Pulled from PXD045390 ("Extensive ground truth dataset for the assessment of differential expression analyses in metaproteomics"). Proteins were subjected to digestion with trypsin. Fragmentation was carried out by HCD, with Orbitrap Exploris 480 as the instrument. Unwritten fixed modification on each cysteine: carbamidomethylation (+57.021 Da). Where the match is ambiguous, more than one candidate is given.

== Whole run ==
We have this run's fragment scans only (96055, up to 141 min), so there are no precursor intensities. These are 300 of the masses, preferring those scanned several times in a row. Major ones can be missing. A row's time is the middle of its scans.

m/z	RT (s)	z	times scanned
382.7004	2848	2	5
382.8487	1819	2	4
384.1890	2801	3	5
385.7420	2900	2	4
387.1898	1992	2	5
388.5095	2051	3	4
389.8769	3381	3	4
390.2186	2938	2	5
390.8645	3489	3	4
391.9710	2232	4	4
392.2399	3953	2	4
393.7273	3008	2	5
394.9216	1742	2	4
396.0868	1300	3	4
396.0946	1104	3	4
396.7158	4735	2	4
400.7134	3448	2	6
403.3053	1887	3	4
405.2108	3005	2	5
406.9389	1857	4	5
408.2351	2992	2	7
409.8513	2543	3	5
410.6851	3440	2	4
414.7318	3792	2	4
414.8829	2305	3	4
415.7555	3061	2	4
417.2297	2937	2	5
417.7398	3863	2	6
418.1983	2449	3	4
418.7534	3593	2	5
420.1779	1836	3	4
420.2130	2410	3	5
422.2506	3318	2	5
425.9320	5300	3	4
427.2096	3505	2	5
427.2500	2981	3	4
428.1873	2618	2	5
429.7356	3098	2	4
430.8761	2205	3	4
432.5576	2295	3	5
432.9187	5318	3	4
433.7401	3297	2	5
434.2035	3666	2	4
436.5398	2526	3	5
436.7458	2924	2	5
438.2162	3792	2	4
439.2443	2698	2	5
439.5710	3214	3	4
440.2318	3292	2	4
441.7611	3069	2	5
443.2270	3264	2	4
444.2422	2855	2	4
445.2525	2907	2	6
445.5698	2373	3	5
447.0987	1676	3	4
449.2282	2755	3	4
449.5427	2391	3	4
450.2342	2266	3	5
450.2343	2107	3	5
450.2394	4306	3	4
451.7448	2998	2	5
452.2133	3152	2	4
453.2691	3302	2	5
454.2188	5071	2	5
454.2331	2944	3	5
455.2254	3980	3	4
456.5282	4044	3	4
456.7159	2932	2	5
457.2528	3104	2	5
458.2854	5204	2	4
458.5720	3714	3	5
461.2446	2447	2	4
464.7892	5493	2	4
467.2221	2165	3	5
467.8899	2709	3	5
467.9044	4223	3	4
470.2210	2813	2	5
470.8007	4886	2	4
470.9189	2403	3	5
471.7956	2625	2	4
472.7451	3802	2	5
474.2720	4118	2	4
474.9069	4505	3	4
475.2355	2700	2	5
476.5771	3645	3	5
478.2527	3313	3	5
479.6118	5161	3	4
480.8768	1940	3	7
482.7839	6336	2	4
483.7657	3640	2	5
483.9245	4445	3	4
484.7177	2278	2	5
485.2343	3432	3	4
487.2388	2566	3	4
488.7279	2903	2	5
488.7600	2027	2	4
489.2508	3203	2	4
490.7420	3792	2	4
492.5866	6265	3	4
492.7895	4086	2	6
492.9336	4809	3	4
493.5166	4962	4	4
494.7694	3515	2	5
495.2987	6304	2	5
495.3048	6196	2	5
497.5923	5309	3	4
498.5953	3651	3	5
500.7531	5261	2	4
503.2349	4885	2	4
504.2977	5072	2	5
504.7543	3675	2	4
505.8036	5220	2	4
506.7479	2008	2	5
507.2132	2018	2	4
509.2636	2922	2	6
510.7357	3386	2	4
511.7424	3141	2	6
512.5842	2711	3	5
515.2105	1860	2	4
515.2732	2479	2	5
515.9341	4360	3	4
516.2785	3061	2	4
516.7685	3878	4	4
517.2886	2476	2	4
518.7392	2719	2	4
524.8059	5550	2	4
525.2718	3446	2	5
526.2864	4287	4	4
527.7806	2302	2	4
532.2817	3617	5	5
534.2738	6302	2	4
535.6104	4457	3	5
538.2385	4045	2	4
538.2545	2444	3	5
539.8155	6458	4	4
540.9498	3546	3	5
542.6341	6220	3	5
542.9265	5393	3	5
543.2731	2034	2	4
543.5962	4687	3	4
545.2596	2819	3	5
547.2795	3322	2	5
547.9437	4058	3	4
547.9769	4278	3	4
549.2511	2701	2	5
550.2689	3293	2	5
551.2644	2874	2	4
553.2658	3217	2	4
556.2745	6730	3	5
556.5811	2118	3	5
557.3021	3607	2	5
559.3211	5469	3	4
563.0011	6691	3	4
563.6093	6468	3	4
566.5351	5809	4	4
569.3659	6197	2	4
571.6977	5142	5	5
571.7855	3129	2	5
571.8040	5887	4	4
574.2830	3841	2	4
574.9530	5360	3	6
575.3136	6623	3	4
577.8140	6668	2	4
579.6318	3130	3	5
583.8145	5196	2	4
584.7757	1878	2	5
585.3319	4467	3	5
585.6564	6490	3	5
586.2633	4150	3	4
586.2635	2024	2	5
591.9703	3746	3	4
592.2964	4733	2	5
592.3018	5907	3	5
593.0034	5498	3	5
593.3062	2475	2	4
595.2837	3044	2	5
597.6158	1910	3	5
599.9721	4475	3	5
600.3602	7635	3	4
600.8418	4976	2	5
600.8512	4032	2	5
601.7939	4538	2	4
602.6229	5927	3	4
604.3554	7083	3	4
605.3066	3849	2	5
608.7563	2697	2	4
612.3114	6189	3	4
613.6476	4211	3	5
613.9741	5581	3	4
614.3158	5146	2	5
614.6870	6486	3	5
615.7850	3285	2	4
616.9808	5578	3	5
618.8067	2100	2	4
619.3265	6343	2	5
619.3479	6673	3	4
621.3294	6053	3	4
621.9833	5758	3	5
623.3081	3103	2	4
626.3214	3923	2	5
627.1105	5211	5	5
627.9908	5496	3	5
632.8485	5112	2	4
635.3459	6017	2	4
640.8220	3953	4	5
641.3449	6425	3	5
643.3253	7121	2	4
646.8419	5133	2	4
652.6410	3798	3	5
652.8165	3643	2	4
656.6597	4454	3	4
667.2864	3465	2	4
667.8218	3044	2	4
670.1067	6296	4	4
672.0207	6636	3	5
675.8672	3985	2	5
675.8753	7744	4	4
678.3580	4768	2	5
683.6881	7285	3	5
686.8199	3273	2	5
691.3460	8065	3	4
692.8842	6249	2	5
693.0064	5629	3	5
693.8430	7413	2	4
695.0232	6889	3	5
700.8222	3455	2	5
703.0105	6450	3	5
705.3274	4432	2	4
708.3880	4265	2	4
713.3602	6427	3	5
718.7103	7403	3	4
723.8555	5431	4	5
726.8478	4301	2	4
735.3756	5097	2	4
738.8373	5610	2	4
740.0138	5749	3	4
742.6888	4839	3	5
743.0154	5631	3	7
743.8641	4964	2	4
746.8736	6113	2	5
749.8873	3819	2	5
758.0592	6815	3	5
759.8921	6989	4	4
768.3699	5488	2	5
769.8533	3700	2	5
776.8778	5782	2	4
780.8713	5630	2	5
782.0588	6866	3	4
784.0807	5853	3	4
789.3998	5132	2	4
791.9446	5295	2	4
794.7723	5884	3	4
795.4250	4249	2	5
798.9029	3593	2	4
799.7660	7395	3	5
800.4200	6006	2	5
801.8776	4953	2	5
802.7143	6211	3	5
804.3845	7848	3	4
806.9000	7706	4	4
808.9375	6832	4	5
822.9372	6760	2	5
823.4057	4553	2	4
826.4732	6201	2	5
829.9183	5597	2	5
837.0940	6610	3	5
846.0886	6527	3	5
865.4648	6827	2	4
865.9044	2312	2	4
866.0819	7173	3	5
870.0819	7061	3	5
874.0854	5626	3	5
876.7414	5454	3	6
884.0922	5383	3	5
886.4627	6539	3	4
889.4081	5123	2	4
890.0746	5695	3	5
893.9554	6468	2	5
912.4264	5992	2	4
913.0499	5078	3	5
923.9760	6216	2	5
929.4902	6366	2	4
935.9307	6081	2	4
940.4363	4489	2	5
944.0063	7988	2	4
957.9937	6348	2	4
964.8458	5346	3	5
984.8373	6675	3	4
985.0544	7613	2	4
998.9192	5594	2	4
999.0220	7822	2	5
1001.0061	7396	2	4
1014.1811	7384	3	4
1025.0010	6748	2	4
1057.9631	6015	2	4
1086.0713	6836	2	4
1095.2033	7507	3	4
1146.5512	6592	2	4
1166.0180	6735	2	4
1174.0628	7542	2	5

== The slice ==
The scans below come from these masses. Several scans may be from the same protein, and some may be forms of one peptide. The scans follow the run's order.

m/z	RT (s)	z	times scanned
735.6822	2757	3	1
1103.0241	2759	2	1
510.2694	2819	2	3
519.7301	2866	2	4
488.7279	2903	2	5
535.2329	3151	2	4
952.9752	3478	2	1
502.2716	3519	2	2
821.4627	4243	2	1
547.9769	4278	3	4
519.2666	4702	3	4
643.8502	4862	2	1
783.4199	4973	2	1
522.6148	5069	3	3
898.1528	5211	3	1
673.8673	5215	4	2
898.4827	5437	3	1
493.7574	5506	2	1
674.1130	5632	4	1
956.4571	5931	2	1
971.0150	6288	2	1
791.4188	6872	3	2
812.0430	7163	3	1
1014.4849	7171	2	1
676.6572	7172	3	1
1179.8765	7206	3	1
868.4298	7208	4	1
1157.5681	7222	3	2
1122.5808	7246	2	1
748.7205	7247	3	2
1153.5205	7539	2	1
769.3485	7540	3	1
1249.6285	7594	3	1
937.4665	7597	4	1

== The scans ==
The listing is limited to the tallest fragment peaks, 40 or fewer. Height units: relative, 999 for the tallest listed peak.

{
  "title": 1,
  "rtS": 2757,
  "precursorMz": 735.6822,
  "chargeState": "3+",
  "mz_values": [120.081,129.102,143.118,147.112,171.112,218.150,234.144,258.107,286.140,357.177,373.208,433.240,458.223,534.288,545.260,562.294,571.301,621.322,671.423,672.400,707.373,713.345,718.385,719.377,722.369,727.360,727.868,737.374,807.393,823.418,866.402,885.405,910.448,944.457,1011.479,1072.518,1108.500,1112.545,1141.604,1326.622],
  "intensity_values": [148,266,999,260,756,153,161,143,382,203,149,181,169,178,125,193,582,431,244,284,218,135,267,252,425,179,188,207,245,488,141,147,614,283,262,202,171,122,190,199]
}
Labelled peaks: 129.102 [y1-H2O]; 143.118 [a2]; 147.112 [y1]; 171.112 [b2]; 234.144 [y2]; 286.140 [b3]; 357.177 [b4]; 433.240 [y4]; 458.223 [b5]; 534.288 [y5]; 545.260 [b6]; 621.322 [y6]; 713.345 [b8-H2O]; 722.369 [y7]; 823.418 [y8]; 910.448 [y9]; 1112.545 [y11]
Peptide: AVDATSSVSTSSTTSTTSTAQSK - 99%

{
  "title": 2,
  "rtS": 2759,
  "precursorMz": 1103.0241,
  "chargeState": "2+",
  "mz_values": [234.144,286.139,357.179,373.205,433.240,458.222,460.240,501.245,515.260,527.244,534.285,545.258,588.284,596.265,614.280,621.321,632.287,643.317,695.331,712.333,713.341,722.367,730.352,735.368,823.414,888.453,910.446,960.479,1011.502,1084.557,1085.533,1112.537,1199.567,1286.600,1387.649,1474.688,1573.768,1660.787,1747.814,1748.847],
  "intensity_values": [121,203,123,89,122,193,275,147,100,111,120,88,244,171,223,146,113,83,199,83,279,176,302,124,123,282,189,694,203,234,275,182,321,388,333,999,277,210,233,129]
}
The same neutral mass as scan 1, at another charge and at about the same time. The peaks in common include scan 1's y2, y4, y5, y6, y7, y8, y9 and y11.
Labelled peaks: 234.144 [y2]; 286.139 [b3]; 357.179 [b4]; 433.240 [y4]; 458.222 [b5]; 527.244 [b6-H2O]; 534.285 [y5]; 545.258 [b6]; 614.280 [b7-H2O]; 621.321 [y6]; 632.287 [b7]; 713.341 [b8-H2O]; 722.367 [y7]; 823.414 [y8]; 910.446 [y9]; 1011.502 [y10]; 1112.537 [y11]; 1199.567 [y12]; 1286.600 [y13]; 1387.649 [y14]; 1474.688 [y15]; 1573.768 [y16]; 1660.787 [y17]; 1747.814 [y18]
Peptide: AVDATSSVSTSSTTSTTSTAQSK - 99%

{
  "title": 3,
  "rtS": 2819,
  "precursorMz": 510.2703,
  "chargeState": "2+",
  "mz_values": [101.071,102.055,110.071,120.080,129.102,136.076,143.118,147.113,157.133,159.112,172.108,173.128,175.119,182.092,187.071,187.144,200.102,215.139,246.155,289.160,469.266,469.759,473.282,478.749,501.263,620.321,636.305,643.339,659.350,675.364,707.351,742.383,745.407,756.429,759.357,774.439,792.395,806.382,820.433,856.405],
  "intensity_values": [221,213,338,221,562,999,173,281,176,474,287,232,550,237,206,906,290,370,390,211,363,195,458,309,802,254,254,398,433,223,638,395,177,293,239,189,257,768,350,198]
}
Labelled peaks: 101.071 [a1]; 172.108 [a2]; 175.119 [y1]; 182.092 [b2-H2O]; 200.102 [b2]; 289.160 [y2]; 473.282 [y4]; 501.263 [p-H2O^2]; 620.321 [y5]; 707.351 [y6]; 820.433 [y7]
Peptide: QALSM[Oxidation]AINR - 99%

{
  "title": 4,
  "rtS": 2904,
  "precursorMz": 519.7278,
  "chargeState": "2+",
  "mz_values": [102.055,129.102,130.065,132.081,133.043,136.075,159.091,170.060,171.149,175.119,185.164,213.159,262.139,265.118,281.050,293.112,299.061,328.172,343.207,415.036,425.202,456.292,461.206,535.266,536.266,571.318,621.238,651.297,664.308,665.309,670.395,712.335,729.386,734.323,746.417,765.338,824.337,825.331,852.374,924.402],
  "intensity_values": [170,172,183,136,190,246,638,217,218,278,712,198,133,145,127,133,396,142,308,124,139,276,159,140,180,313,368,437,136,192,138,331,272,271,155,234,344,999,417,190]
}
Labelled peaks: 102.055 [immonium E]; 129.102 [y1-H2O]; 136.075 [immonium Y]; 159.091 [immonium W]; 262.139 [y2]; 425.202 [y3]; 651.297 [y5]; 765.338 [y6]; 852.374 [y7]
Peptide: WSNPEYDK - 99%
Looks chimeric with: SGQRPDAILCGNDR [z=3] - 175.119 [y1]; 461.206 [y4]; 621.238 [y5]; 712.335 [b7]; 734.323 [y6]

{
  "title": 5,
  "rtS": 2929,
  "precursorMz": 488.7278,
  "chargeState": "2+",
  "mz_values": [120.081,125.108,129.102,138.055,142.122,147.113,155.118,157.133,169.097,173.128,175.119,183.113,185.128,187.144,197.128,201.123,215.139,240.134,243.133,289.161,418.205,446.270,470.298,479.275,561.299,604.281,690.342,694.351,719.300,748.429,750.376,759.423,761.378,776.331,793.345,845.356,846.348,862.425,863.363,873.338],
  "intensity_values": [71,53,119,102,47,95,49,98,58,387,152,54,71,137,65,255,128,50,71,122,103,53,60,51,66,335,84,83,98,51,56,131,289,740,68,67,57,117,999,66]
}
Labelled peaks: 173.128 [a2]; 175.119 [y1]; 183.113 [b2-H2O]; 201.123 [b2]; 240.134 [b3-H2O]; 289.161 [y2]; 418.205 [y3]; 604.281 [y4]; 776.331 [y6]; 845.356 [y7-H2O]; 863.363 [y7]
Peptide: LSGDWENR - 99%

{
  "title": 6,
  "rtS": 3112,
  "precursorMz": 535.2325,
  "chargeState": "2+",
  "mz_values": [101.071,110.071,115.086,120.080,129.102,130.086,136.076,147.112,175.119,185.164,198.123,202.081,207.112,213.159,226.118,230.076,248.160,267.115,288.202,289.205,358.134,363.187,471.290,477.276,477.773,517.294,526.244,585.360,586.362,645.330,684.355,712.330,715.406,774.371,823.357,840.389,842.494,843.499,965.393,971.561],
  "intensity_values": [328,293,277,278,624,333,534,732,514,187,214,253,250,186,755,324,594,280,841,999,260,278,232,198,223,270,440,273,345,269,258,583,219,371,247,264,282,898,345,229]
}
Labelled peaks: 101.071 [immonium Q]; 129.102 [y1-H2O]; 130.086 [y1-NH3]; 136.076 [immonium Y]; 147.112 [y1]; 202.081 [a2]; 230.076 [b2]; 248.160 [y2]; 358.134 [b3]; 363.187 [y3]; 526.244 [y4]; 712.330 [y5]; 823.357 [y6-NH3]; 840.389 [y6]
Peptide: NDQWYDTK - 99%

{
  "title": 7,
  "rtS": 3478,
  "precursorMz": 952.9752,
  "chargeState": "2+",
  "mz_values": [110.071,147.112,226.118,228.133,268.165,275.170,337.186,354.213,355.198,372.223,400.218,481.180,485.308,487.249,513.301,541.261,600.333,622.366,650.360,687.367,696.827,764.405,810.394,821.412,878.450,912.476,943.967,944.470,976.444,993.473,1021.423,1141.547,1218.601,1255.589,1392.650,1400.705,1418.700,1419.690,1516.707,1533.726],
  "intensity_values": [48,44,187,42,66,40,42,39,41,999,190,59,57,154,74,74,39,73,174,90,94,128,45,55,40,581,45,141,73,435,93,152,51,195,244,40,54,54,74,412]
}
Labelled peaks: 110.071 [immonium H]; 147.112 [y1]; 226.118 [int PQ]; 228.133 [int LN]; 268.165 [b3-H2O]; 275.170 [y2]; 354.213 [y3-H2O]; 355.198 [y3-NH3]; 372.223 [y3]; 400.218 [b4]; 485.308 [a5]; 487.249 [y4]; 513.301 [b5]; 541.261 [int PQSLD]; 600.333 [y5]; 622.366 [a6]; 650.360 [b6]; 687.367 [y6]; 696.827 [y13^2]; 764.405 [b7]; 810.394 [y15^2]; 878.450 [b9]; 912.476 [y8]; 943.967 [p-H2O^2]; 944.470 [p-NH3^2]; 976.444 [b10-NH3]; 993.473 [b10]; 1141.547 [y11]; 1255.589 [y12]; 1392.650 [y13]; 1418.700 [b14]; 1516.707 [b15-NH3]; 1533.726 [b15]
Peptide: ATLNIHNGGDPQSLDPQK - 99%

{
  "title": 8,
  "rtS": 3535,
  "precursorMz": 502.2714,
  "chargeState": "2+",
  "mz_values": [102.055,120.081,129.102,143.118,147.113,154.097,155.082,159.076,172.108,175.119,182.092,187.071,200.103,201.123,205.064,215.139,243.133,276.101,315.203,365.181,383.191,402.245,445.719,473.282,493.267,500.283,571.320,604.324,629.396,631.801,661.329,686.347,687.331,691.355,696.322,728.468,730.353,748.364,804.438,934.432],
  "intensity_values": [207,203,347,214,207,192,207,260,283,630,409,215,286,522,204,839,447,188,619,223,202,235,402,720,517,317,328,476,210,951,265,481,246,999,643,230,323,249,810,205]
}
Against scan 3, the neutral mass is about 16.00 Da lighter. Recurring here: scan 3's b2, y1 and y4. Shifted by that mass: that scan's y5 to 604.324, y6 to 691.355, y7 to 804.438.
Labelled peaks: 172.108 [a2]; 175.119 [y1]; 182.092 [b2-H2O]; 200.103 [b2]; 383.191 [b4-NH3]; 402.245 [y3]; 473.282 [y4]; 493.267 [p-H2O^2]; 604.324 [y5]; 691.355 [y6]; 804.438 [y7]
Peptide: QALSMAINR - 99%
Looks chimeric with: DIRFESADAANPAK [z=3] - 147.113 [y1]; 315.203 [y3]; 500.283 [y5]; 571.320 [y6]; 661.329 [b5]; 686.347 [y7]; 748.364 [b6]

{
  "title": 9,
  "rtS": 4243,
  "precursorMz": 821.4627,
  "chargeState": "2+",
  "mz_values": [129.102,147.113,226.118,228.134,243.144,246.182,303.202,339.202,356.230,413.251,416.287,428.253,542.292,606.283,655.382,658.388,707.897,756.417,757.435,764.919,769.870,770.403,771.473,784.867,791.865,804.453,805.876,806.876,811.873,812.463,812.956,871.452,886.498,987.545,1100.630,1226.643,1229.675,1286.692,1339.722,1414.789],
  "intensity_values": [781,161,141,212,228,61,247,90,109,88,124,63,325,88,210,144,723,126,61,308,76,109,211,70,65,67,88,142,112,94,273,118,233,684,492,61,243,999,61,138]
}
Labelled peaks: 129.102 [y1-H2O]; 147.113 [y1]; 228.134 [b2]; 243.144 [int NK]; 246.182 [y2]; 303.202 [y3]; 339.202 [b3-NH3]; 356.230 [b3]; 413.251 [b4]; 416.287 [y4]; 428.253 [int KGEI]; 542.292 [b5]; 655.382 [b6]; 658.388 [y6]; 707.897 [y13^2]; 764.919 [y14^2]; 771.473 [y7]; 812.463 [p-H2O^2]; 812.956 [p-NH3^2]; 871.452 [b8]; 886.498 [y8]; 987.545 [y9]; 1100.630 [y10]; 1226.643 [b11]; 1229.675 [y11]; 1286.692 [y12]; 1339.722 [b12]; 1414.789 [y13]
Peptide: INKGEITDLNQLGVK - 99%

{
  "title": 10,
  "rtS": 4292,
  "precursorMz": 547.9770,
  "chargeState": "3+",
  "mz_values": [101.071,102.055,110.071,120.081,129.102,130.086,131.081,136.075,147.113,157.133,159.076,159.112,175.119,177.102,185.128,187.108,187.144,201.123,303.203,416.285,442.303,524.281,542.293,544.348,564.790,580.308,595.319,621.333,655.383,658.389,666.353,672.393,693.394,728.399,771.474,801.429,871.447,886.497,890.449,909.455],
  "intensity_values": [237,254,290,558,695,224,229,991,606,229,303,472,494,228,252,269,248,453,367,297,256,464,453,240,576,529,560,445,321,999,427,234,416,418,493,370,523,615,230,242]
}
The same neutral mass as scan 9, at another charge. Shared peaks include scan 9's b6, b8, y1, y3, y4, y6, y7 and y8.
Labelled peaks: 101.071 [immonium Q]; 102.055 [immonium E]; 129.102 [y1-H2O]; 130.086 [y1-NH3]; 147.113 [y1]; 303.203 [y3]; 416.285 [y4]; 524.281 [b5-H2O]; 542.293 [b5]; 544.348 [y5]; 655.383 [b6]; 658.389 [y6]; 771.474 [y7]; 871.447 [b8]; 886.497 [y8]
Peptide: INKGEITDLNQLGVK - 99%

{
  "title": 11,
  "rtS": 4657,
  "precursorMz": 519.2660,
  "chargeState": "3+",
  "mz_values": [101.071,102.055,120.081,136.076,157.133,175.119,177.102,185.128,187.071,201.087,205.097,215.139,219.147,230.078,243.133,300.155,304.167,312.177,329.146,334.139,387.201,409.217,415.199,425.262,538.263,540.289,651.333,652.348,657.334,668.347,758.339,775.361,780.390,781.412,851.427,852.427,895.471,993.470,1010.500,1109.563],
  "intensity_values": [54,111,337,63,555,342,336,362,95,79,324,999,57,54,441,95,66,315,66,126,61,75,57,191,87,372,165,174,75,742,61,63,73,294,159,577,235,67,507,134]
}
Labelled peaks: 101.071 [immonium Q]; 102.055 [immonium E]; 120.081 [immonium F]; 175.119 [y1]; 177.102 [int GF-CO]; 187.071 [int EG]; 205.097 [int GF]; 215.139 [a2]; 230.078 [int DN]; 243.133 [b2]; 300.155 [b3]; 304.167 [int GFV]; 312.177 [y2]; 329.146 [int VDN]; 334.139 [int EGF]; 425.262 [y3]; 540.289 [y4]; 657.334 [y11^2]; 668.347 [y5]; 758.339 [b7-NH3]; 775.361 [b7]; 895.471 [y7]; 993.470 [y8-NH3]; 1010.500 [y8]; 1109.563 [y9]
Peptide: IEGFVDNIQDIHR - 99%
Looks chimeric with: ALAELEFSR [z=2] - 185.128 [b2]; 409.217 [y3]; 538.263 [y4]; 780.390 [y6]; 851.427 [y7]

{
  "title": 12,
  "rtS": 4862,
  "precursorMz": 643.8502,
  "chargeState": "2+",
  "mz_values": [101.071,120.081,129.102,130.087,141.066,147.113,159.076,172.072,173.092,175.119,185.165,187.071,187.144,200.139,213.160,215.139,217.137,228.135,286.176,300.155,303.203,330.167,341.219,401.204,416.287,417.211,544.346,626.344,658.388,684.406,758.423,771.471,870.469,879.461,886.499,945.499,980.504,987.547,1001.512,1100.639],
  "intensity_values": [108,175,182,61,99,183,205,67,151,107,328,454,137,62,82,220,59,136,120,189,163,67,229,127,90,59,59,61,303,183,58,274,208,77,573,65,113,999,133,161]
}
Against scan 10, the neutral mass is about 355.22 Da lighter. The peaks in common include scan 10's y1, y3, y4, y5, y6, y7 and y8. Shifted by that mass: that scan's b5 to 187.071 (b2 here), b6 to 300.155 (b3 here).
Labelled peaks: 101.071 [immonium Q]; 129.102 [y1-H2O]; 130.087 [y1-NH3]; 147.113 [y1]; 159.076 [a2]; 187.071 [b2]; 187.144 [int IT-CO]; 200.139 [int LN-CO]; 215.139 [int IT]; 228.135 [int LN]; 286.176 [y3-NH3]; 300.155 [b3]; 303.203 [y3]; 330.167 [int ITD]; 401.204 [b4]; 416.287 [y4]; 544.346 [y5]; 658.388 [y6]; 771.471 [y7]; 886.499 [y8]; 987.547 [y9]; 1100.639 [y10]
Peptide: GEITDLNQLGVK - 99%

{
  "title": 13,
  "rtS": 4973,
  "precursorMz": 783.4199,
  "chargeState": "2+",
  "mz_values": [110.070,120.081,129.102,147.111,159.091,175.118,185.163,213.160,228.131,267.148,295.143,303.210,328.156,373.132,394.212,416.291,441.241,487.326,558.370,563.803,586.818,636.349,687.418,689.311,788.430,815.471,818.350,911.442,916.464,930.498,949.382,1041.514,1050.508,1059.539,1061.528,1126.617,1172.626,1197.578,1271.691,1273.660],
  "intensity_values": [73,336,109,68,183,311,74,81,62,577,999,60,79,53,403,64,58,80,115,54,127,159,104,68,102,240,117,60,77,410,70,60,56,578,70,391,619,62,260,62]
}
Labelled peaks: 120.081 [immonium F]; 175.118 [y1]; 185.163 [int VL-CO]; 213.160 [int VL]; 267.148 [a2]; 295.143 [b2]; 303.210 [y2]; 373.132 [int EDQ]; 394.212 [b3]; 558.370 [y5]; 586.818 [y10^2]; 687.418 [y6]; 815.471 [y7]; 930.498 [y8]; 1059.539 [y9]; 1172.626 [y10]; 1271.691 [y11]
Peptide: FFVLEDQEAALKR - 99%

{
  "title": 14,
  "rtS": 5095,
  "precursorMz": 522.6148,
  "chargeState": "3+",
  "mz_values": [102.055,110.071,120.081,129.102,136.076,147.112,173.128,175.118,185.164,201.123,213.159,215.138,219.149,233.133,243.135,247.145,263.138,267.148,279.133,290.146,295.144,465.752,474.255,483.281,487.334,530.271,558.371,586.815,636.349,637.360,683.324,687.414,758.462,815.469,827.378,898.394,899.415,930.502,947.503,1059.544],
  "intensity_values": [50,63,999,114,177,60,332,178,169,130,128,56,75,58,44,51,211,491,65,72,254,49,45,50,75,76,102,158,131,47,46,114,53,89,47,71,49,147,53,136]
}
Same neutral mass as scan 13, in a different charge state, but 2 min later. The peaks in common include scan 13's b2, y1, y5, y6, y7, y8, y9 and y10^2.
Labelled peaks: 102.055 [immonium E]; 120.081 [immonium F]; 175.118 [y1]; 185.164 [int VL-CO]; 213.159 [int VL]; 215.138 [int LE-CO]; 219.149 [int FV-CO]; 243.135 [int LE]; 247.145 [int FV]; 267.148 [a2]; 295.144 [b2]; 465.752 [y8^2]; 487.334 [y4]; 530.271 [y9^2]; 558.371 [y5]; 586.815 [y10^2]; 687.414 [y6]; 815.469 [y7]; 930.502 [y8]; 1059.544 [y9]
Peptide: FFVLEDQEAALKR - 99%

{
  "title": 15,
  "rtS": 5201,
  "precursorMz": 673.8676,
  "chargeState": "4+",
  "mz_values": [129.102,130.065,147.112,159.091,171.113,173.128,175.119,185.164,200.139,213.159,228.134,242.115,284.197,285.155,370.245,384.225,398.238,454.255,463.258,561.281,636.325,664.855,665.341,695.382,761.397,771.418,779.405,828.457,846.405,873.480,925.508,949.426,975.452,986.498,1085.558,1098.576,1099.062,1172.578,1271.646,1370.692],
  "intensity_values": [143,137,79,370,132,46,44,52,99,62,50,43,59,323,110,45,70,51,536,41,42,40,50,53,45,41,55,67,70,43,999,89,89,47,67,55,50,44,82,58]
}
Labelled peaks: 129.102 [y1-H2O]; 147.112 [y1]; 159.091 [immonium W]; 171.113 [b2]; 185.164 [int IV-CO]; 200.139 [int NI-CO]; 213.159 [int IV]; 228.134 [int NI]; 242.115 [int PGS]; 285.155 [b3]; 370.245 [a4]; 384.225 [int GNIV]; 398.238 [b4]; 454.255 [y9-H2O^2]; 463.258 [y9^2]; 828.457 [y8]; 925.508 [y9]; 1098.576 [y20^2]
Peptide: IGNIVTNGPYKPVEWVPGSHVTTVK - 90%

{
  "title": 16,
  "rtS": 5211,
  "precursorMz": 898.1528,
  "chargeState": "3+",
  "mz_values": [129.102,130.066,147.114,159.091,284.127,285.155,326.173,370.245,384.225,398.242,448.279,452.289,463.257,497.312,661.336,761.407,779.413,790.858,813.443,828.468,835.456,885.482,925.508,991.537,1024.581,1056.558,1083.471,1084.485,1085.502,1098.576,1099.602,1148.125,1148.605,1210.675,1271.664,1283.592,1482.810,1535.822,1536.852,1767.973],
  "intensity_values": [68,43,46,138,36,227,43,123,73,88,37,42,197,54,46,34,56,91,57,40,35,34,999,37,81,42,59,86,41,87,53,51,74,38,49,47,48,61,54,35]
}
Same neutral mass as scan 15, at another charge and at about the same time. The peaks in common include that scan's b3, b4, y1, y8, y9, y9^2 and y20^2.
Labelled peaks: 129.102 [y1-H2O]; 147.114 [y1]; 159.091 [immonium W]; 285.155 [b3]; 326.173 [int PVE]; 370.245 [a4]; 384.225 [int GNIV]; 398.242 [b4]; 448.279 [y4]; 463.257 [y9^2]; 497.312 [b5]; 661.336 [y12-H2O^2]; 828.468 [y8]; 925.508 [y9]; 1024.581 [y10]; 1098.576 [y20^2]; 1148.125 [y21^2]; 1210.675 [y11]; 1482.810 [b14]; 1535.822 [y14]; 1767.973 [b16]
Peptide: IGNIVTNGPYKPVEWVPGSHVTTVK - 90%

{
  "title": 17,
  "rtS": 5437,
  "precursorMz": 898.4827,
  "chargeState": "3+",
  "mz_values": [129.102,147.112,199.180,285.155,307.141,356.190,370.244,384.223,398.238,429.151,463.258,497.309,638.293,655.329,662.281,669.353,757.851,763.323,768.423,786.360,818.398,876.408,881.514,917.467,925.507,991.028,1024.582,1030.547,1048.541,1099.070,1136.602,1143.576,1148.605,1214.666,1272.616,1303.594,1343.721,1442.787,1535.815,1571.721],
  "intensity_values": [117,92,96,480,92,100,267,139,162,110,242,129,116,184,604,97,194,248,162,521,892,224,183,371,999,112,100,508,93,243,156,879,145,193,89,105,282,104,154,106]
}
Compared with scan 15, the neutral mass is about 0.98 Da heavier. The peaks in common include that scan's b3, b4, y1, y9 and y9^2. Shifted by that mass, divided by the ion's charge: that scan's y20^2 to 1099.070.
Labelled peaks: 129.102 [y1-H2O]; 147.112 [y1]; 285.155 [b3]; 370.244 [a4]; 384.223 [int GNIV]; 398.238 [b4]; 463.258 [y9^2]; 497.309 [b5]; 669.353 [b13-NH3^2]; 925.507 [y9]; 991.028 [y18^2]; 1024.582 [y10]; 1048.541 [y19^2]; 1099.070 [y20^2]; 1148.605 [y21^2]; 1535.815 [y14]
Peptide: IGNIVTN[Deamidated]GPYKPVEWVPGSHVTTVK - 90%

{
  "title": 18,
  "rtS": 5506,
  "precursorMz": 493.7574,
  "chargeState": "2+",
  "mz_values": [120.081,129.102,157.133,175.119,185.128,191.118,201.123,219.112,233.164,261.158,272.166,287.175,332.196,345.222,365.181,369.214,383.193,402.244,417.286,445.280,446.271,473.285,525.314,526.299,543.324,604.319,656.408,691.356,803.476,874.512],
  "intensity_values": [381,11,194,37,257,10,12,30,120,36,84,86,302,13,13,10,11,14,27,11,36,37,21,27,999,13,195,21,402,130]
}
Relative to scan 8, the neutral mass is about 17.03 Da lighter. Recurring here: that scan's y1, y3, y4, y5 and y6.
Labelled peaks: 175.119 [y1]; 365.181 [b4-H2O]; 383.193 [b4]; 402.244 [y3]; 473.285 [y4]; 604.319 [y5]; 691.356 [y6]
Peptide: [Gln->pyro-Glu]-QALSMAINR - 90%
Looks chimeric with: LAFLPTVAR [z=2] - 185.128 [b2]; 332.196 [b3]; 345.222 [y3]; 445.280 [b4]; 446.271 [y4]; 543.324 [y5]; 656.408 [y6]; 803.476 [y7]; 874.512 [y8]

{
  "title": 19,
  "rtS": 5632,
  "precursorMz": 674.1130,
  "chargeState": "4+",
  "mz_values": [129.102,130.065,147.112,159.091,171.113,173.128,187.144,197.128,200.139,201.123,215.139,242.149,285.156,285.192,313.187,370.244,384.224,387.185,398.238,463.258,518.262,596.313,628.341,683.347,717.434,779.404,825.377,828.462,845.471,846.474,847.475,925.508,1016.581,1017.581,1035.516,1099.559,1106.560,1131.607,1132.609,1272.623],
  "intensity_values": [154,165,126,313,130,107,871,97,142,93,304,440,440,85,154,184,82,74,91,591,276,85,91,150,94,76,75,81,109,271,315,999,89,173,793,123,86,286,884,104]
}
Same neutral mass as scan 17, at another charge, but 3 min later. Recurring here: that scan's b3, b4, y1, y9 and y9^2.
Labelled peaks: 129.102 [y1-H2O]; 147.112 [y1]; 159.091 [immonium W]; 171.113 [b2]; 285.156 [b3]; 370.244 [a4]; 384.224 [int GNIV]; 398.238 [b4]; 463.258 [y9^2]; 628.341 [b12^2]; 828.462 [y8]; 925.508 [y9]
Peptide: IGNIVTN[Deamidated]GPYKPVEWVPGSHVTTVK - 75%

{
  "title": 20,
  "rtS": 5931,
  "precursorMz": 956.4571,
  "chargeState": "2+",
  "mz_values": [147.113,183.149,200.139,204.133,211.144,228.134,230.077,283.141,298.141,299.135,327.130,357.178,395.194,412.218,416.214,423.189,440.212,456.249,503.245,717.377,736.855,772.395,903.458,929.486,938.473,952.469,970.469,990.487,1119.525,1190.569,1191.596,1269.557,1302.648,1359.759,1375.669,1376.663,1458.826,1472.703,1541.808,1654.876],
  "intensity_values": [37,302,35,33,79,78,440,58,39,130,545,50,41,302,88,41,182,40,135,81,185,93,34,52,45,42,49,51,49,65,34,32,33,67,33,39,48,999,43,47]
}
Labelled peaks: 147.113 [y1]; 183.149 [int PI-CO]; 204.133 [y2]; 211.144 [int PI]; 230.077 [b2]; 283.141 [int PGQ]; 299.135 [a3]; 327.130 [b3]; 412.218 [a4]; 416.214 [y4]; 423.189 [b4-NH3]; 440.212 [b4]; 503.245 [y5]; 717.377 [y7]; 736.855 [y14^2]; 903.458 [y8]; 990.487 [y9]; 1119.525 [y10]; 1190.569 [y11]; 1472.703 [y14]
Peptide: DNPIPGQAESWTISPDGK - 99%

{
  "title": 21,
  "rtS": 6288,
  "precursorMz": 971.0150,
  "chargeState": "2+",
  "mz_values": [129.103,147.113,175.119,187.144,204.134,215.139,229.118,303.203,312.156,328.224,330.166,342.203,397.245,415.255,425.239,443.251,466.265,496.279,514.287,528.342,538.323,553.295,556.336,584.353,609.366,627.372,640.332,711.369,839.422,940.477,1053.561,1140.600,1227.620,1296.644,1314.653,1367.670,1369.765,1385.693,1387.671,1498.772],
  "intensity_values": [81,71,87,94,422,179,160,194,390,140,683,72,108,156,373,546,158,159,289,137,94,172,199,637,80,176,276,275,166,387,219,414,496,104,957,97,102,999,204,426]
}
Labelled peaks: 129.103 [y1-H2O]; 147.113 [y1]; 187.144 [int TL-CO]; 204.134 [y2]; 215.139 [int TL]; 229.118 [b2]; 303.203 [y3]; 312.156 [b3-H2O]; 328.224 [int TLL]; 330.166 [b3]; 415.255 [a4]; 425.239 [b4-H2O]; 443.251 [b4]; 466.265 [y4]; 528.342 [a5]; 538.323 [b5-H2O]; 553.295 [y5]; 556.336 [b5]; 609.366 [b6-H2O]; 627.372 [b6]; 640.332 [y6]; 711.369 [y7]; 839.422 [y8]; 940.477 [y9]; 1053.561 [y10]; 1140.600 [y11]; 1227.620 [y12]; 1296.644 [y13-H2O]; 1314.653 [y13]; 1367.670 [y14-H2O]; 1385.693 [y14]; 1498.772 [y15]
Peptide: LDTLLASSSLTQASSYVGK - 99%

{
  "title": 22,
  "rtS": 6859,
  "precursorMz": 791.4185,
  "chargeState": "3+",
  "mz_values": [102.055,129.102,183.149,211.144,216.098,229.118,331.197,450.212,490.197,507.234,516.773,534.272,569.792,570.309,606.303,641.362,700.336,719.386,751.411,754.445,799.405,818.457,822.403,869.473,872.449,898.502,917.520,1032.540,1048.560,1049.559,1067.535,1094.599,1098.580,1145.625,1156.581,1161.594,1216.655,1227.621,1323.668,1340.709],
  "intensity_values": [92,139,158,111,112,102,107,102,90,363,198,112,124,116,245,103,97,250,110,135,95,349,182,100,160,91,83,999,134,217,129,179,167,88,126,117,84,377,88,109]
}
Labelled peaks: 102.055 [immonium E]; 129.102 [y1-H2O]; 183.149 [int LP-CO]; 211.144 [int LP]; 229.118 [int LD]; 490.197 [int YYY]; 516.773 [y8^2]; 534.272 [b10-H2O^2]; 569.792 [b11-H2O^2]; 641.362 [b6]; 700.336 [int PIYYY]; 719.386 [b14^2]; 754.445 [b7]; 799.405 [int PIYYYV]; 822.403 [y6]; 869.473 [b8]; 1032.540 [y8]; 1067.535 [b10-H2O]; 1145.625 [y9]; 1156.581 [b11]; 1216.655 [y10]; 1227.621 [b12]; 1323.668 [b13-NH3]; 1340.709 [b13]
Peptide: KAEQLALDESAALPIYYYVSK - 90%
Looks chimeric with: AALKDAGVTAAEIDEVVLVGGMSR [z=3] - 450.212 [y4]; 507.234 [y5]; 606.303 [y6]; 818.457 [y8]; 898.502 [b10]; 917.520 [y9]; 1098.580 [b12]; 1161.594 [y11]

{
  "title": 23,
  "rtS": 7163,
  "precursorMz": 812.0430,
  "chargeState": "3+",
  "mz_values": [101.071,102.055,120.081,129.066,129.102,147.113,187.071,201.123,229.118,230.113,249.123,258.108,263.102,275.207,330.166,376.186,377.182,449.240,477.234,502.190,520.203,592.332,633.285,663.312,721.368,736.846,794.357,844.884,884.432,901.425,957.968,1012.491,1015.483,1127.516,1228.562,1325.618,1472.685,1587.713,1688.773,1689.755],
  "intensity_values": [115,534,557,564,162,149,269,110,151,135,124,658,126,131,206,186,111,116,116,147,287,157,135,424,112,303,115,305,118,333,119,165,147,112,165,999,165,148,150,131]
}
Labelled peaks: 101.071 [a2]; 102.055 [immonium E]; 120.081 [immonium F]; 129.066 [b2]; 129.102 [y1-H2O]; 147.113 [y1]; 187.071 [int GE]; 201.123 [int DI-CO]; 229.118 [int DI]; 230.113 [a3]; 258.108 [b3]; 263.102 [int FD]; 275.207 [y2]; 330.166 [int LTD]; 376.186 [int FDI]; 477.234 [int LTDF]; 502.190 [b5-H2O]; 520.203 [b5]; 592.332 [y4]; 633.285 [b6]; 663.312 [y10^2]; 721.368 [y5]; 736.846 [y11^2]; 794.357 [y12^2]; 844.884 [y13^2]; 884.432 [y6]; 901.425 [y14^2]; 957.968 [y15^2]; 1012.491 [y7]; 1015.483 [y16^2]; 1127.516 [y8]; 1228.562 [y9]; 1325.618 [y10]; 1472.685 [y11]; 1587.713 [y12]; 1688.773 [y13]
Peptide: AGEFDILTDFPTDQYEWMKK - 99%

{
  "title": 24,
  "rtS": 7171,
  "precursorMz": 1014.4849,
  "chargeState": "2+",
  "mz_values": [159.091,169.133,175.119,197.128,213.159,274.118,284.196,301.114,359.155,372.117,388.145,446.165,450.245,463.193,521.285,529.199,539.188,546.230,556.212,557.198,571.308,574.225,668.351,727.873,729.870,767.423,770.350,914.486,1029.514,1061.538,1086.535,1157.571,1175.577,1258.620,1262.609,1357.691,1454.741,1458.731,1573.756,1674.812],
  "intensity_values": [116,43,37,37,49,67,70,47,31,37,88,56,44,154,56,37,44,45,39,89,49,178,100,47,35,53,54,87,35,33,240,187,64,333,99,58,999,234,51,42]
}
Labelled peaks: 159.091 [immonium W]; 169.133 [int PV-CO]; 175.119 [y1]; 197.128 [int PV]; 274.118 [b2]; 301.114 [int DGQ]; 388.145 [int SDGQ]; 446.165 [b4]; 450.245 [y3]; 521.285 [y4]; 546.230 [a5]; 556.212 [b5-H2O]; 557.198 [b5-NH3]; 574.225 [b5]; 668.351 [y5]; 727.873 [y13^2]; 767.423 [y6]; 770.350 [b7]; 914.486 [y7]; 1029.514 [y8]; 1086.535 [y9]; 1157.571 [y10]; 1258.620 [y11]; 1357.691 [y12]; 1454.741 [y13]
Peptide: WSDGQPVTAGDFVFAFQR - 99%
Looks chimeric with: VLAATDPVSGGPMVDMILDK [z=2] - 213.159 [b2]; 284.196 [b3]; 571.308 [b6]; 1061.538 [y9]; 1175.577 [y11]; 1262.609 [y12]; 1458.731 [y14]; 1573.756 [y15]; 1674.812 [y16]

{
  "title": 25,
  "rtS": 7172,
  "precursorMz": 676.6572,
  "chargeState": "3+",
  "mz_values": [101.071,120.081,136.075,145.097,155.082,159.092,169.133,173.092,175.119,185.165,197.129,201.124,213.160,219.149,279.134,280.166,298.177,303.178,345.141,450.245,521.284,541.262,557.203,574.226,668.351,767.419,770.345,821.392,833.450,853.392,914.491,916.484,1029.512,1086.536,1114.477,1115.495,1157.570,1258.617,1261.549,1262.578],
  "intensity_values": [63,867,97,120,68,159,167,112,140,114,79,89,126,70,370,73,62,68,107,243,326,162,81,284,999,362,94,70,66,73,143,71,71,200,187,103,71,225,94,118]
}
The same neutral mass as scan 24, at another charge and at about the same time. Shared peaks include scan 24's y4, y5, y6, y7, y8, y9, y10 and y11.
Labelled peaks: 101.071 [immonium Q]; 120.081 [immonium F]; 145.097 [int TA-CO]; 155.082 [int TA-H2O]; 159.092 [immonium W]; 169.133 [int PV-CO]; 173.092 [int TA]; 175.119 [y1]; 197.129 [int PV]; 201.124 [int VT]; 280.166 [int PVT-H2O]; 298.177 [int PVT]; 303.178 [y2]; 345.141 [int TAGD]; 450.245 [y3]; 521.284 [y4]; 541.262 [int PVTAGD]; 557.203 [b5-NH3]; 574.226 [b5]; 668.351 [y5]; 767.419 [y6]; 770.345 [b7]; 853.392 [b8-H2O]; 914.491 [y7]; 1029.512 [y8]; 1086.536 [y9]; 1114.477 [b11]; 1157.570 [y10]; 1258.617 [y11]; 1261.549 [b12]
Peptide: WSDGQPVTAGDFVFAFQR - 99%

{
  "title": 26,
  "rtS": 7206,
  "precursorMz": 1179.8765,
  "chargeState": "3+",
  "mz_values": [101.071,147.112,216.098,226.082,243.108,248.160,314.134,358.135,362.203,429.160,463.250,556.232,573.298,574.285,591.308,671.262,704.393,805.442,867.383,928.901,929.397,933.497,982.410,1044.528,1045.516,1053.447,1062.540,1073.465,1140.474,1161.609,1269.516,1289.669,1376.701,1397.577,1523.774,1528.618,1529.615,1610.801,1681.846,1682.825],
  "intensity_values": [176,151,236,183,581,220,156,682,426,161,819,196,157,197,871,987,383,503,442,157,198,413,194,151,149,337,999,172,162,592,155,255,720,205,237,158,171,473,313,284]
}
Labelled peaks: 101.071 [immonium Q]; 147.112 [y1]; 216.098 [int SQ]; 226.082 [b2-NH3]; 243.108 [b2]; 248.160 [y2]; 314.134 [int DPT]; 358.135 [b3]; 362.203 [y3]; 429.160 [int DPTD]; 463.250 [y4]; 556.232 [b5]; 573.298 [y5-H2O]; 574.285 [y5-NH3]; 591.308 [y5]; 671.262 [b6]; 704.393 [y6]; 805.442 [y7]; 867.383 [b8]; 933.497 [y8]; 982.410 [b9]; 1044.528 [y9-H2O]; 1045.516 [y9-NH3]; 1053.447 [b10]; 1062.540 [y9]; 1140.474 [b11]; 1161.609 [y10]; 1269.516 [b12]; 1289.669 [y11]; 1376.701 [y12]; 1397.577 [b13]; 1523.774 [y13]; 1528.618 [b14]; 1529.615 [b14+i]; 1610.801 [y14]; 1681.846 [y15]
Peptide: NQDPTDPVDASEQMSQLASFSQVEQTIQTNTK - 99%

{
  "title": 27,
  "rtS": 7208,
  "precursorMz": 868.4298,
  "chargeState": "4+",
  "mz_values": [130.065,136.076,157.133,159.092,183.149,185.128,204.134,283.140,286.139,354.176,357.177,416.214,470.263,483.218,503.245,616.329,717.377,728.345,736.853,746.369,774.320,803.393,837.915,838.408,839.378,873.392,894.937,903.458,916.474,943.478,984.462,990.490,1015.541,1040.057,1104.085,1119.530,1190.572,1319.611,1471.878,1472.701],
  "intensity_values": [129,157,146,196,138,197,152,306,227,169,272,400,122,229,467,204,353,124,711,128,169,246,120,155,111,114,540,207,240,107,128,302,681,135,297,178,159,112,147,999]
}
Against scan 20, this peptide measures about 1558.79 Da heavier. Recurring here: scan 20's y5, y7, y8, y9, y10, y11, y14 and y14^2.
Labelled peaks: 157.133 [a2]; 159.092 [immonium W]; 185.128 [b2]; 204.134 [y2]; 283.140 [int PGQ]; 286.139 [int GDI]; 354.176 [int PGQA]; 357.177 [b4]; 416.214 [y4]; 470.263 [b5]; 483.218 [int PGQAE]; 503.245 [y5]; 616.329 [y6]; 717.377 [y7]; 728.345 [y14-NH3^2]; 736.853 [y14^2]; 746.369 [b7]; 803.393 [b8]; 837.915 [b16^2]; 894.937 [b17^2]; 903.458 [y8]; 916.474 [b9]; 990.490 [y9]; 1015.541 [b10]; 1119.530 [y10]; 1190.572 [y11]; 1472.701 [y14]
Peptide: IAGDIFEGLVTEDAKDNPIPGQAESWTISPDGK - 99%

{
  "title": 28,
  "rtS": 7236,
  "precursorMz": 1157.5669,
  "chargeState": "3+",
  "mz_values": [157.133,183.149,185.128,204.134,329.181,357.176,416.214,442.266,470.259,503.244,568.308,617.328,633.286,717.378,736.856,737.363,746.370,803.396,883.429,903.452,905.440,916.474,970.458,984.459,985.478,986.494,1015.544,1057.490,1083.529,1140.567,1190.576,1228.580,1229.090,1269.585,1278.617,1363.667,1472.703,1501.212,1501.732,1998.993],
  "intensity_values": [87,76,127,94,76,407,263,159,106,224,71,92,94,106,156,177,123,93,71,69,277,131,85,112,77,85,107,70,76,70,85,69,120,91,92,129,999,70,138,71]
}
The same neutral mass as scan 27, in a different charge state and at about the same time. Shared peaks include that scan's y2, y4, y5, y7, y8, y11, y14 and y14^2.
Labelled peaks: 157.133 [a2]; 185.128 [b2]; 204.134 [y2]; 329.181 [a4]; 357.176 [b4]; 416.214 [y4]; 442.266 [a5]; 470.259 [b5]; 503.244 [y5]; 617.328 [b6]; 717.378 [y7]; 736.856 [y14^2]; 737.363 [y14^2+i]; 746.370 [b7]; 803.396 [b8]; 903.452 [y8]; 916.474 [b9]; 1015.544 [b10]; 1190.576 [y11]; 1228.580 [y23^2]; 1229.090 [y23^2+i]; 1269.585 [y24-NH3^2]; 1472.703 [y14]; 1501.212 [y28^2]; 1998.993 [b19]
Peptide: IAGDIFEGLVTEDAKDNPIPGQAESWTISPDGK - 90%

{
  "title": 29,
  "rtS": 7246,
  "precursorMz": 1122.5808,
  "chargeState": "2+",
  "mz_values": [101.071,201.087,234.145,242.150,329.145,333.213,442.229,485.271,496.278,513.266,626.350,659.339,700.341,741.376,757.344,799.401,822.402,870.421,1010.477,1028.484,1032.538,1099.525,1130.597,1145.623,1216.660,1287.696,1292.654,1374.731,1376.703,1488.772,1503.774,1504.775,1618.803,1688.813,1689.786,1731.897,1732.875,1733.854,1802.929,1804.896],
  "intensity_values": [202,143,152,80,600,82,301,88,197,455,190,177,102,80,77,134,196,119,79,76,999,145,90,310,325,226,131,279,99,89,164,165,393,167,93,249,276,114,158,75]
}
Compared with scan 22, this peptide measures about 128.09 Da lighter. Recurring here: scan 22's y6, y8, y9 and y10. Moved by the same mass: that scan's b6 to 513.266 (b5 here), b7 to 626.350 (b6 here), b8 to 741.376 (b7 here), b11 to 1028.484 (b10 here), b12 to 1099.525 (b11 here).
Labelled peaks: 101.071 [immonium Q]; 201.087 [b2]; 234.145 [y2]; 242.150 [int QL]; 329.145 [b3]; 333.213 [y3]; 442.229 [b4]; 485.271 [a5]; 496.278 [y4]; 513.266 [b5]; 626.350 [b6]; 659.339 [y5]; 741.376 [b7]; 799.401 [int PIYYYV]; 822.402 [y6]; 870.421 [b8]; 1010.477 [b10-H2O]; 1028.484 [b10]; 1032.538 [y8]; 1099.525 [b11]; 1145.623 [y9]; 1216.660 [y10]; 1287.696 [y11]; 1374.731 [y12]; 1503.774 [y13]; 1504.775 [y13+i]; 1618.803 [y14]; 1731.897 [y15]; 1802.929 [y16]
Peptide: AEQLALDESAALPIYYYVSK - 99%

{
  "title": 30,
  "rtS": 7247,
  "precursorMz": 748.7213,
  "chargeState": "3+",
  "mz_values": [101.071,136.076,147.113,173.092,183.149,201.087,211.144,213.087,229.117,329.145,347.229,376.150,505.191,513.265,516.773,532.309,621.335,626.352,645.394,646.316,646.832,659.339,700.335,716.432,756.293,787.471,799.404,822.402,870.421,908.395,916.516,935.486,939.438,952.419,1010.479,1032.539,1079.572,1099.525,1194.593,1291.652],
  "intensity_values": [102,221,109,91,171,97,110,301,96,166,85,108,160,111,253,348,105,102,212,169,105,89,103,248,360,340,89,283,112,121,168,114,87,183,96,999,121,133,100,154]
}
Same neutral mass as scan 29, at another charge and at about the same time. The peaks in common include that scan's b3, b5, b6, b8, b11, y5, y6 and y8.
Labelled peaks: 101.071 [immonium Q]; 136.076 [immonium Y]; 147.113 [y1]; 173.092 [a2]; 183.149 [int LP-CO]; 201.087 [b2]; 211.144 [int LP]; 229.117 [int LD]; 329.145 [b3]; 513.265 [b5]; 516.773 [y8^2]; 626.352 [b6]; 659.339 [y5]; 700.335 [int PIYYY]; 799.404 [int PIYYYV]; 822.402 [y6]; 870.421 [b8]; 935.486 [y7]; 939.438 [b9-H2O]; 1010.479 [b10-H2O]; 1032.539 [y8]; 1099.525 [b11]; 1194.593 [b12-H2O]; 1291.652 [b13-H2O]
Peptide: AEQLALDESAALPIYYYVSK - 99%

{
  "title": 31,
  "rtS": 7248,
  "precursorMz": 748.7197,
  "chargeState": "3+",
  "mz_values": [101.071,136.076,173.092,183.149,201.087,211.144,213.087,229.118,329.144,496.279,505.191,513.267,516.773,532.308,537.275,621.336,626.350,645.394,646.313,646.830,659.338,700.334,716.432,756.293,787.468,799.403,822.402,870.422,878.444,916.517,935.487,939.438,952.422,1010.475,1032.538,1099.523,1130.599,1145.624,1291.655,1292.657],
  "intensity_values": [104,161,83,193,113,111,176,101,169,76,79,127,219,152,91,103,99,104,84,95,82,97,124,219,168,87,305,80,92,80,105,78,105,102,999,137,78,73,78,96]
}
Same precursor as scan 30 and at about the same time. The peaks in common include that scan's b6, b8, b11, y5, y6, y7, y8 and y8^2.
Labelled peaks: 101.071 [immonium Q]; 136.076 [immonium Y]; 173.092 [a2]; 183.149 [int LP-CO]; 201.087 [b2]; 211.144 [int LP]; 229.118 [int LD]; 329.144 [b3]; 496.279 [y4]; 513.267 [b5]; 516.773 [y8^2]; 626.350 [b6]; 659.338 [y5]; 700.334 [int PIYYY]; 799.403 [int PIYYYV]; 822.402 [y6]; 870.422 [b8]; 935.487 [y7]; 939.438 [b9-H2O]; 1010.475 [b10-H2O]; 1032.538 [y8]; 1099.523 [b11]; 1145.624 [y9]; 1291.655 [b13-H2O]; 1292.657 [b13-H2O+i]
Peptide: AEQLALDESAALPIYYYVSK - 99%

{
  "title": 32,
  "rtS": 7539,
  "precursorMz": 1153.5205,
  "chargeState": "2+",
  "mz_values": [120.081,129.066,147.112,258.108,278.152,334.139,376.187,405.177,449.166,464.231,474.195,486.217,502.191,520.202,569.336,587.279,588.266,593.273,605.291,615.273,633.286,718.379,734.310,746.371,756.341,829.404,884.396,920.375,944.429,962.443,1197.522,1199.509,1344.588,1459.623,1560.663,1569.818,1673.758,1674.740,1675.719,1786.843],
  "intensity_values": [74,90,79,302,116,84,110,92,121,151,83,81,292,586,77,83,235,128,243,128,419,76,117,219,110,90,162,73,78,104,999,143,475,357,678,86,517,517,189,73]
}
Compared with scan 23, the neutral mass is about 128.08 Da lighter. Shared peaks include scan 23's b2, b3, b5, b6 and y1. Moved by the same mass: scan 23's y5 to 593.273 (y4 here), y6 to 756.341 (y5 here), y7 to 884.396 (y6 here), y10 to 1197.522 (y9 here), y11 to 1344.588 (y10 here).
Labelled peaks: 120.081 [immonium F]; 129.066 [b2]; 147.112 [y1]; 258.108 [b3]; 278.152 [y2]; 334.139 [int GEF]; 376.187 [int FDI]; 405.177 [b4]; 449.166 [int GEFD]; 464.231 [y3]; 502.191 [b5-H2O]; 520.202 [b5]; 593.273 [y4]; 605.291 [a6]; 615.273 [b6-H2O]; 633.286 [b6]; 718.379 [a7]; 746.371 [b7]; 756.341 [y5]; 829.404 [b8-H2O]; 884.396 [y6]; 944.429 [b9-H2O]; 962.443 [b9]; 1197.522 [y9]; 1344.588 [y10]; 1459.623 [y11]; 1560.663 [y12]; 1673.758 [y13]; 1786.843 [y14]
Peptide: AGEFDILTDFPTDQYEWMK - 99%

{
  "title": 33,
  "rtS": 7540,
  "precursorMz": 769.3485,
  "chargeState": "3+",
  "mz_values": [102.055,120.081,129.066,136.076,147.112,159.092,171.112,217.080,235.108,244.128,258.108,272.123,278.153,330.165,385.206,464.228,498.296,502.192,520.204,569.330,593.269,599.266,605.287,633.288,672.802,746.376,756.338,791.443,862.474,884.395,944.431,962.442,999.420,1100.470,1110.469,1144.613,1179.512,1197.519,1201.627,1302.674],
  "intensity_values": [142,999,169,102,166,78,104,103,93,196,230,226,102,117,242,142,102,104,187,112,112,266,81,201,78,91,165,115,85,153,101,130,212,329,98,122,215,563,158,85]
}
The same neutral mass as scan 32, in a different charge state and at about the same time. The peaks in common include scan 32's b9, y1, y2, y3, y4, y5, y6 and y9.
Labelled peaks: 102.055 [immonium E]; 120.081 [immonium F]; 129.066 [b2]; 136.076 [immonium Y]; 147.112 [y1]; 159.092 [immonium W]; 217.080 [int TD]; 258.108 [b3]; 278.153 [y2]; 330.165 [int LTD]; 464.228 [y3]; 502.192 [b5-H2O]; 520.204 [b5]; 593.269 [y4]; 599.266 [y9^2]; 633.288 [b6]; 672.802 [y10^2]; 746.376 [b7]; 756.338 [y5]; 884.395 [y6]; 944.431 [b9-H2O]; 962.442 [b9]; 999.420 [y7]; 1100.470 [y8]; 1179.512 [y9-H2O]; 1197.519 [y9]
Peptide: AGEFDILTDFPTDQYEWMK - 99%

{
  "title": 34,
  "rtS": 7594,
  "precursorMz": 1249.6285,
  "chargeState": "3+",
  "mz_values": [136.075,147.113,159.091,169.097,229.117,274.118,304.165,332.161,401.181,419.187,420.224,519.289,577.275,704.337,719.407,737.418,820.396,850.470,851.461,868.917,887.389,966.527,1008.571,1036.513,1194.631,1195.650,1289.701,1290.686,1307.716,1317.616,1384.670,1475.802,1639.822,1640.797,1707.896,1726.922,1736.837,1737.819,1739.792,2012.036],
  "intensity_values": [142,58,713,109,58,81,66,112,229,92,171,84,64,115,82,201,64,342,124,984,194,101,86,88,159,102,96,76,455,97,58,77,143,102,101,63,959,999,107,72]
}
Labelled peaks: 136.075 [immonium Y]; 147.113 [y1]; 159.091 [immonium W]; 169.097 [int PA]; 229.117 [b2]; 274.118 [int SW]; 332.161 [int PAY]; 420.224 [y3]; 519.289 [y4]; 704.337 [int PAYSWV]; 719.407 [b7-H2O]; 737.418 [b7]; 820.396 [y15^2]; 868.917 [y16^2]; 1008.571 [b10]; 1036.513 [y9]; 1194.631 [b12]; 1289.701 [b13-H2O]; 1290.686 [b13-NH3]; 1307.716 [b13]; 1384.670 [y12]; 1475.802 [b15]; 1707.896 [b17-H2O]; 1736.837 [y16]
Peptide: EVIGPQILGTGELPAYSWVPPGTANYGEPAYVSWK - 90%

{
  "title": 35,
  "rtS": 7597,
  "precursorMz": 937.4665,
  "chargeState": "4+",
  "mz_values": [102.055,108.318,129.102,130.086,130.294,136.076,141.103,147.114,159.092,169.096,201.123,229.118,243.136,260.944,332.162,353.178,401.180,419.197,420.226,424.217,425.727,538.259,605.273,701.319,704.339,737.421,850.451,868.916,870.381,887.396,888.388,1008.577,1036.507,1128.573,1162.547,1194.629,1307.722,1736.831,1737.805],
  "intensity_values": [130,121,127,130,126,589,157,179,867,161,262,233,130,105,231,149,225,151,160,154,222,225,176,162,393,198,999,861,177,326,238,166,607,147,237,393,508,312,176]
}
The same neutral mass as scan 34, at another charge and at about the same time. Recurring here: that scan's b10, b12, b13, y1, y3, y9, y16 and y16^2.
Labelled peaks: 102.055 [a1]; 129.102 [y1-H2O]; 130.086 [y1-NH3]; 136.076 [immonium Y]; 141.103 [int PA-CO]; 147.114 [y1]; 159.092 [immonium W]; 169.096 [int PA]; 201.123 [a2]; 229.118 [b2]; 243.136 [int EL]; 332.162 [int PAY]; 420.226 [y3]; 424.217 [int PPGTA]; 425.727 [y7^2]; 538.259 [int PPGTAN]; 605.273 [int PAYSW]; 704.339 [int PAYSWV]; 737.421 [b7]; 850.451 [y7]; 868.916 [y16^2]; 1008.577 [b10]; 1036.507 [y9]; 1194.629 [b12]; 1307.722 [b13]; 1736.831 [y16]
Peptide: EVIGPQILGTGELPAYSWVPPGTANYGEPAYVSWK - 90%

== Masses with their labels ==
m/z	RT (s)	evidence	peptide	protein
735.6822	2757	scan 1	AVDATSSVSTSSTTSTTSTAQSK	flgD
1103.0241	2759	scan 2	AVDATSSVSTSSTTSTTSTAQSK	flgD
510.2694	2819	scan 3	QALSM[Oxidation]AINR	oppA
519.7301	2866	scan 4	WSNPEYDK	oppA
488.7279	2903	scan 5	LSGDWENR	oppA
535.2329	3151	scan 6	NDQWYDTK	oppA
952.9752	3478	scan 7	ATLNIHNGGDPQSLDPQK	oppA
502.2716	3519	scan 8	QALSMAINR	oppA
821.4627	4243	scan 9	INKGEITDLNQLGVK	oppA
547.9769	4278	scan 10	INKGEITDLNQLGVK	oppA
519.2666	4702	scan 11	IEGFVDNIQDIHR	oppA
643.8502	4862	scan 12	GEITDLNQLGVK	oppA
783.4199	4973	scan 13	FFVLEDQEAALKR	oppA
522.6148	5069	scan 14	FFVLEDQEAALKR	oppA
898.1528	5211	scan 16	IGNIVTNGPYKPVEWVPGSHVTTVK	oppA
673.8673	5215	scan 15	IGNIVTNGPYKPVEWVPGSHVTTVK	oppA
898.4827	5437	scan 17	IGNIVTN[Deamidated]GPYKPVEWVPGSHVTTVK	oppA
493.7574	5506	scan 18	[Gln->pyro-Glu]-QALSMAINR	oppA
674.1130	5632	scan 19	IGNIVTN[Deamidated]GPYKPVEWVPGSHVTTVK (uncertain)	oppA, if the peptide is right
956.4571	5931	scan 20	DNPIPGQAESWTISPDGK	oppA
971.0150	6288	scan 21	LDTLLASSSLTQASSYVGK	flgD
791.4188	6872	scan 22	KAEQLALDESAALPIYYYVSK	oppA
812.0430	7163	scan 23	AGEFDILTDFPTDQYEWMKK	oppA
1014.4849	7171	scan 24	WSDGQPVTAGDFVFAFQR	oppA
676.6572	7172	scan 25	WSDGQPVTAGDFVFAFQR	oppA
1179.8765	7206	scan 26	NQDPTDPVDASEQMSQLASFSQVEQTIQTNTK	flgD
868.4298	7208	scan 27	IAGDIFEGLVTEDAKDNPIPGQAESWTISPDGK	oppA
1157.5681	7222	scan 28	IAGDIFEGLVTEDAKDNPIPGQAESWTISPDGK	oppA
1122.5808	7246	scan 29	AEQLALDESAALPIYYYVSK	oppA
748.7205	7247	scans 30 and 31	AEQLALDESAALPIYYYVSK	oppA
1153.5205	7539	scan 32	AGEFDILTDFPTDQYEWMK	oppA
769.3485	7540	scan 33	AGEFDILTDFPTDQYEWMK	oppA
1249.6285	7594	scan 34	EVIGPQILGTGELPAYSWVPPGTANYGEPAYVSWK	oppA
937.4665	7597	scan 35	EVIGPQILGTGELPAYSWVPPGTANYGEPAYVSWK	oppA

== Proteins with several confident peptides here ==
- Scans 1, 2, 21 and 26: 3 peptides of Basal-body rod modification protein FlgD (flgD, Q1MLC6, Rhizobium johnstonii). These scans cover residues 2-24 and 42-92 of its 142 residues.
- Scans 3, 4, 5, 6, 7, 8, 9, 10, 11, 12, 13, 14, 15, 16, 17, 18, 20, 22, 23, 24, 25, 27, 28, 29, 30, 31, 32, 33, 34 and 35: 18 peptides of Solute-binding component of ABC transporter (oppA, Q1MDE6, Rhizobium johnstonii). These scans cover residues 25-83, 95-112, 135-149, 194-226, 235-247, 250-269, 302-345, 452-459, 479-499 and 506-518 of its 526 residues. Scan 19 may belong here too.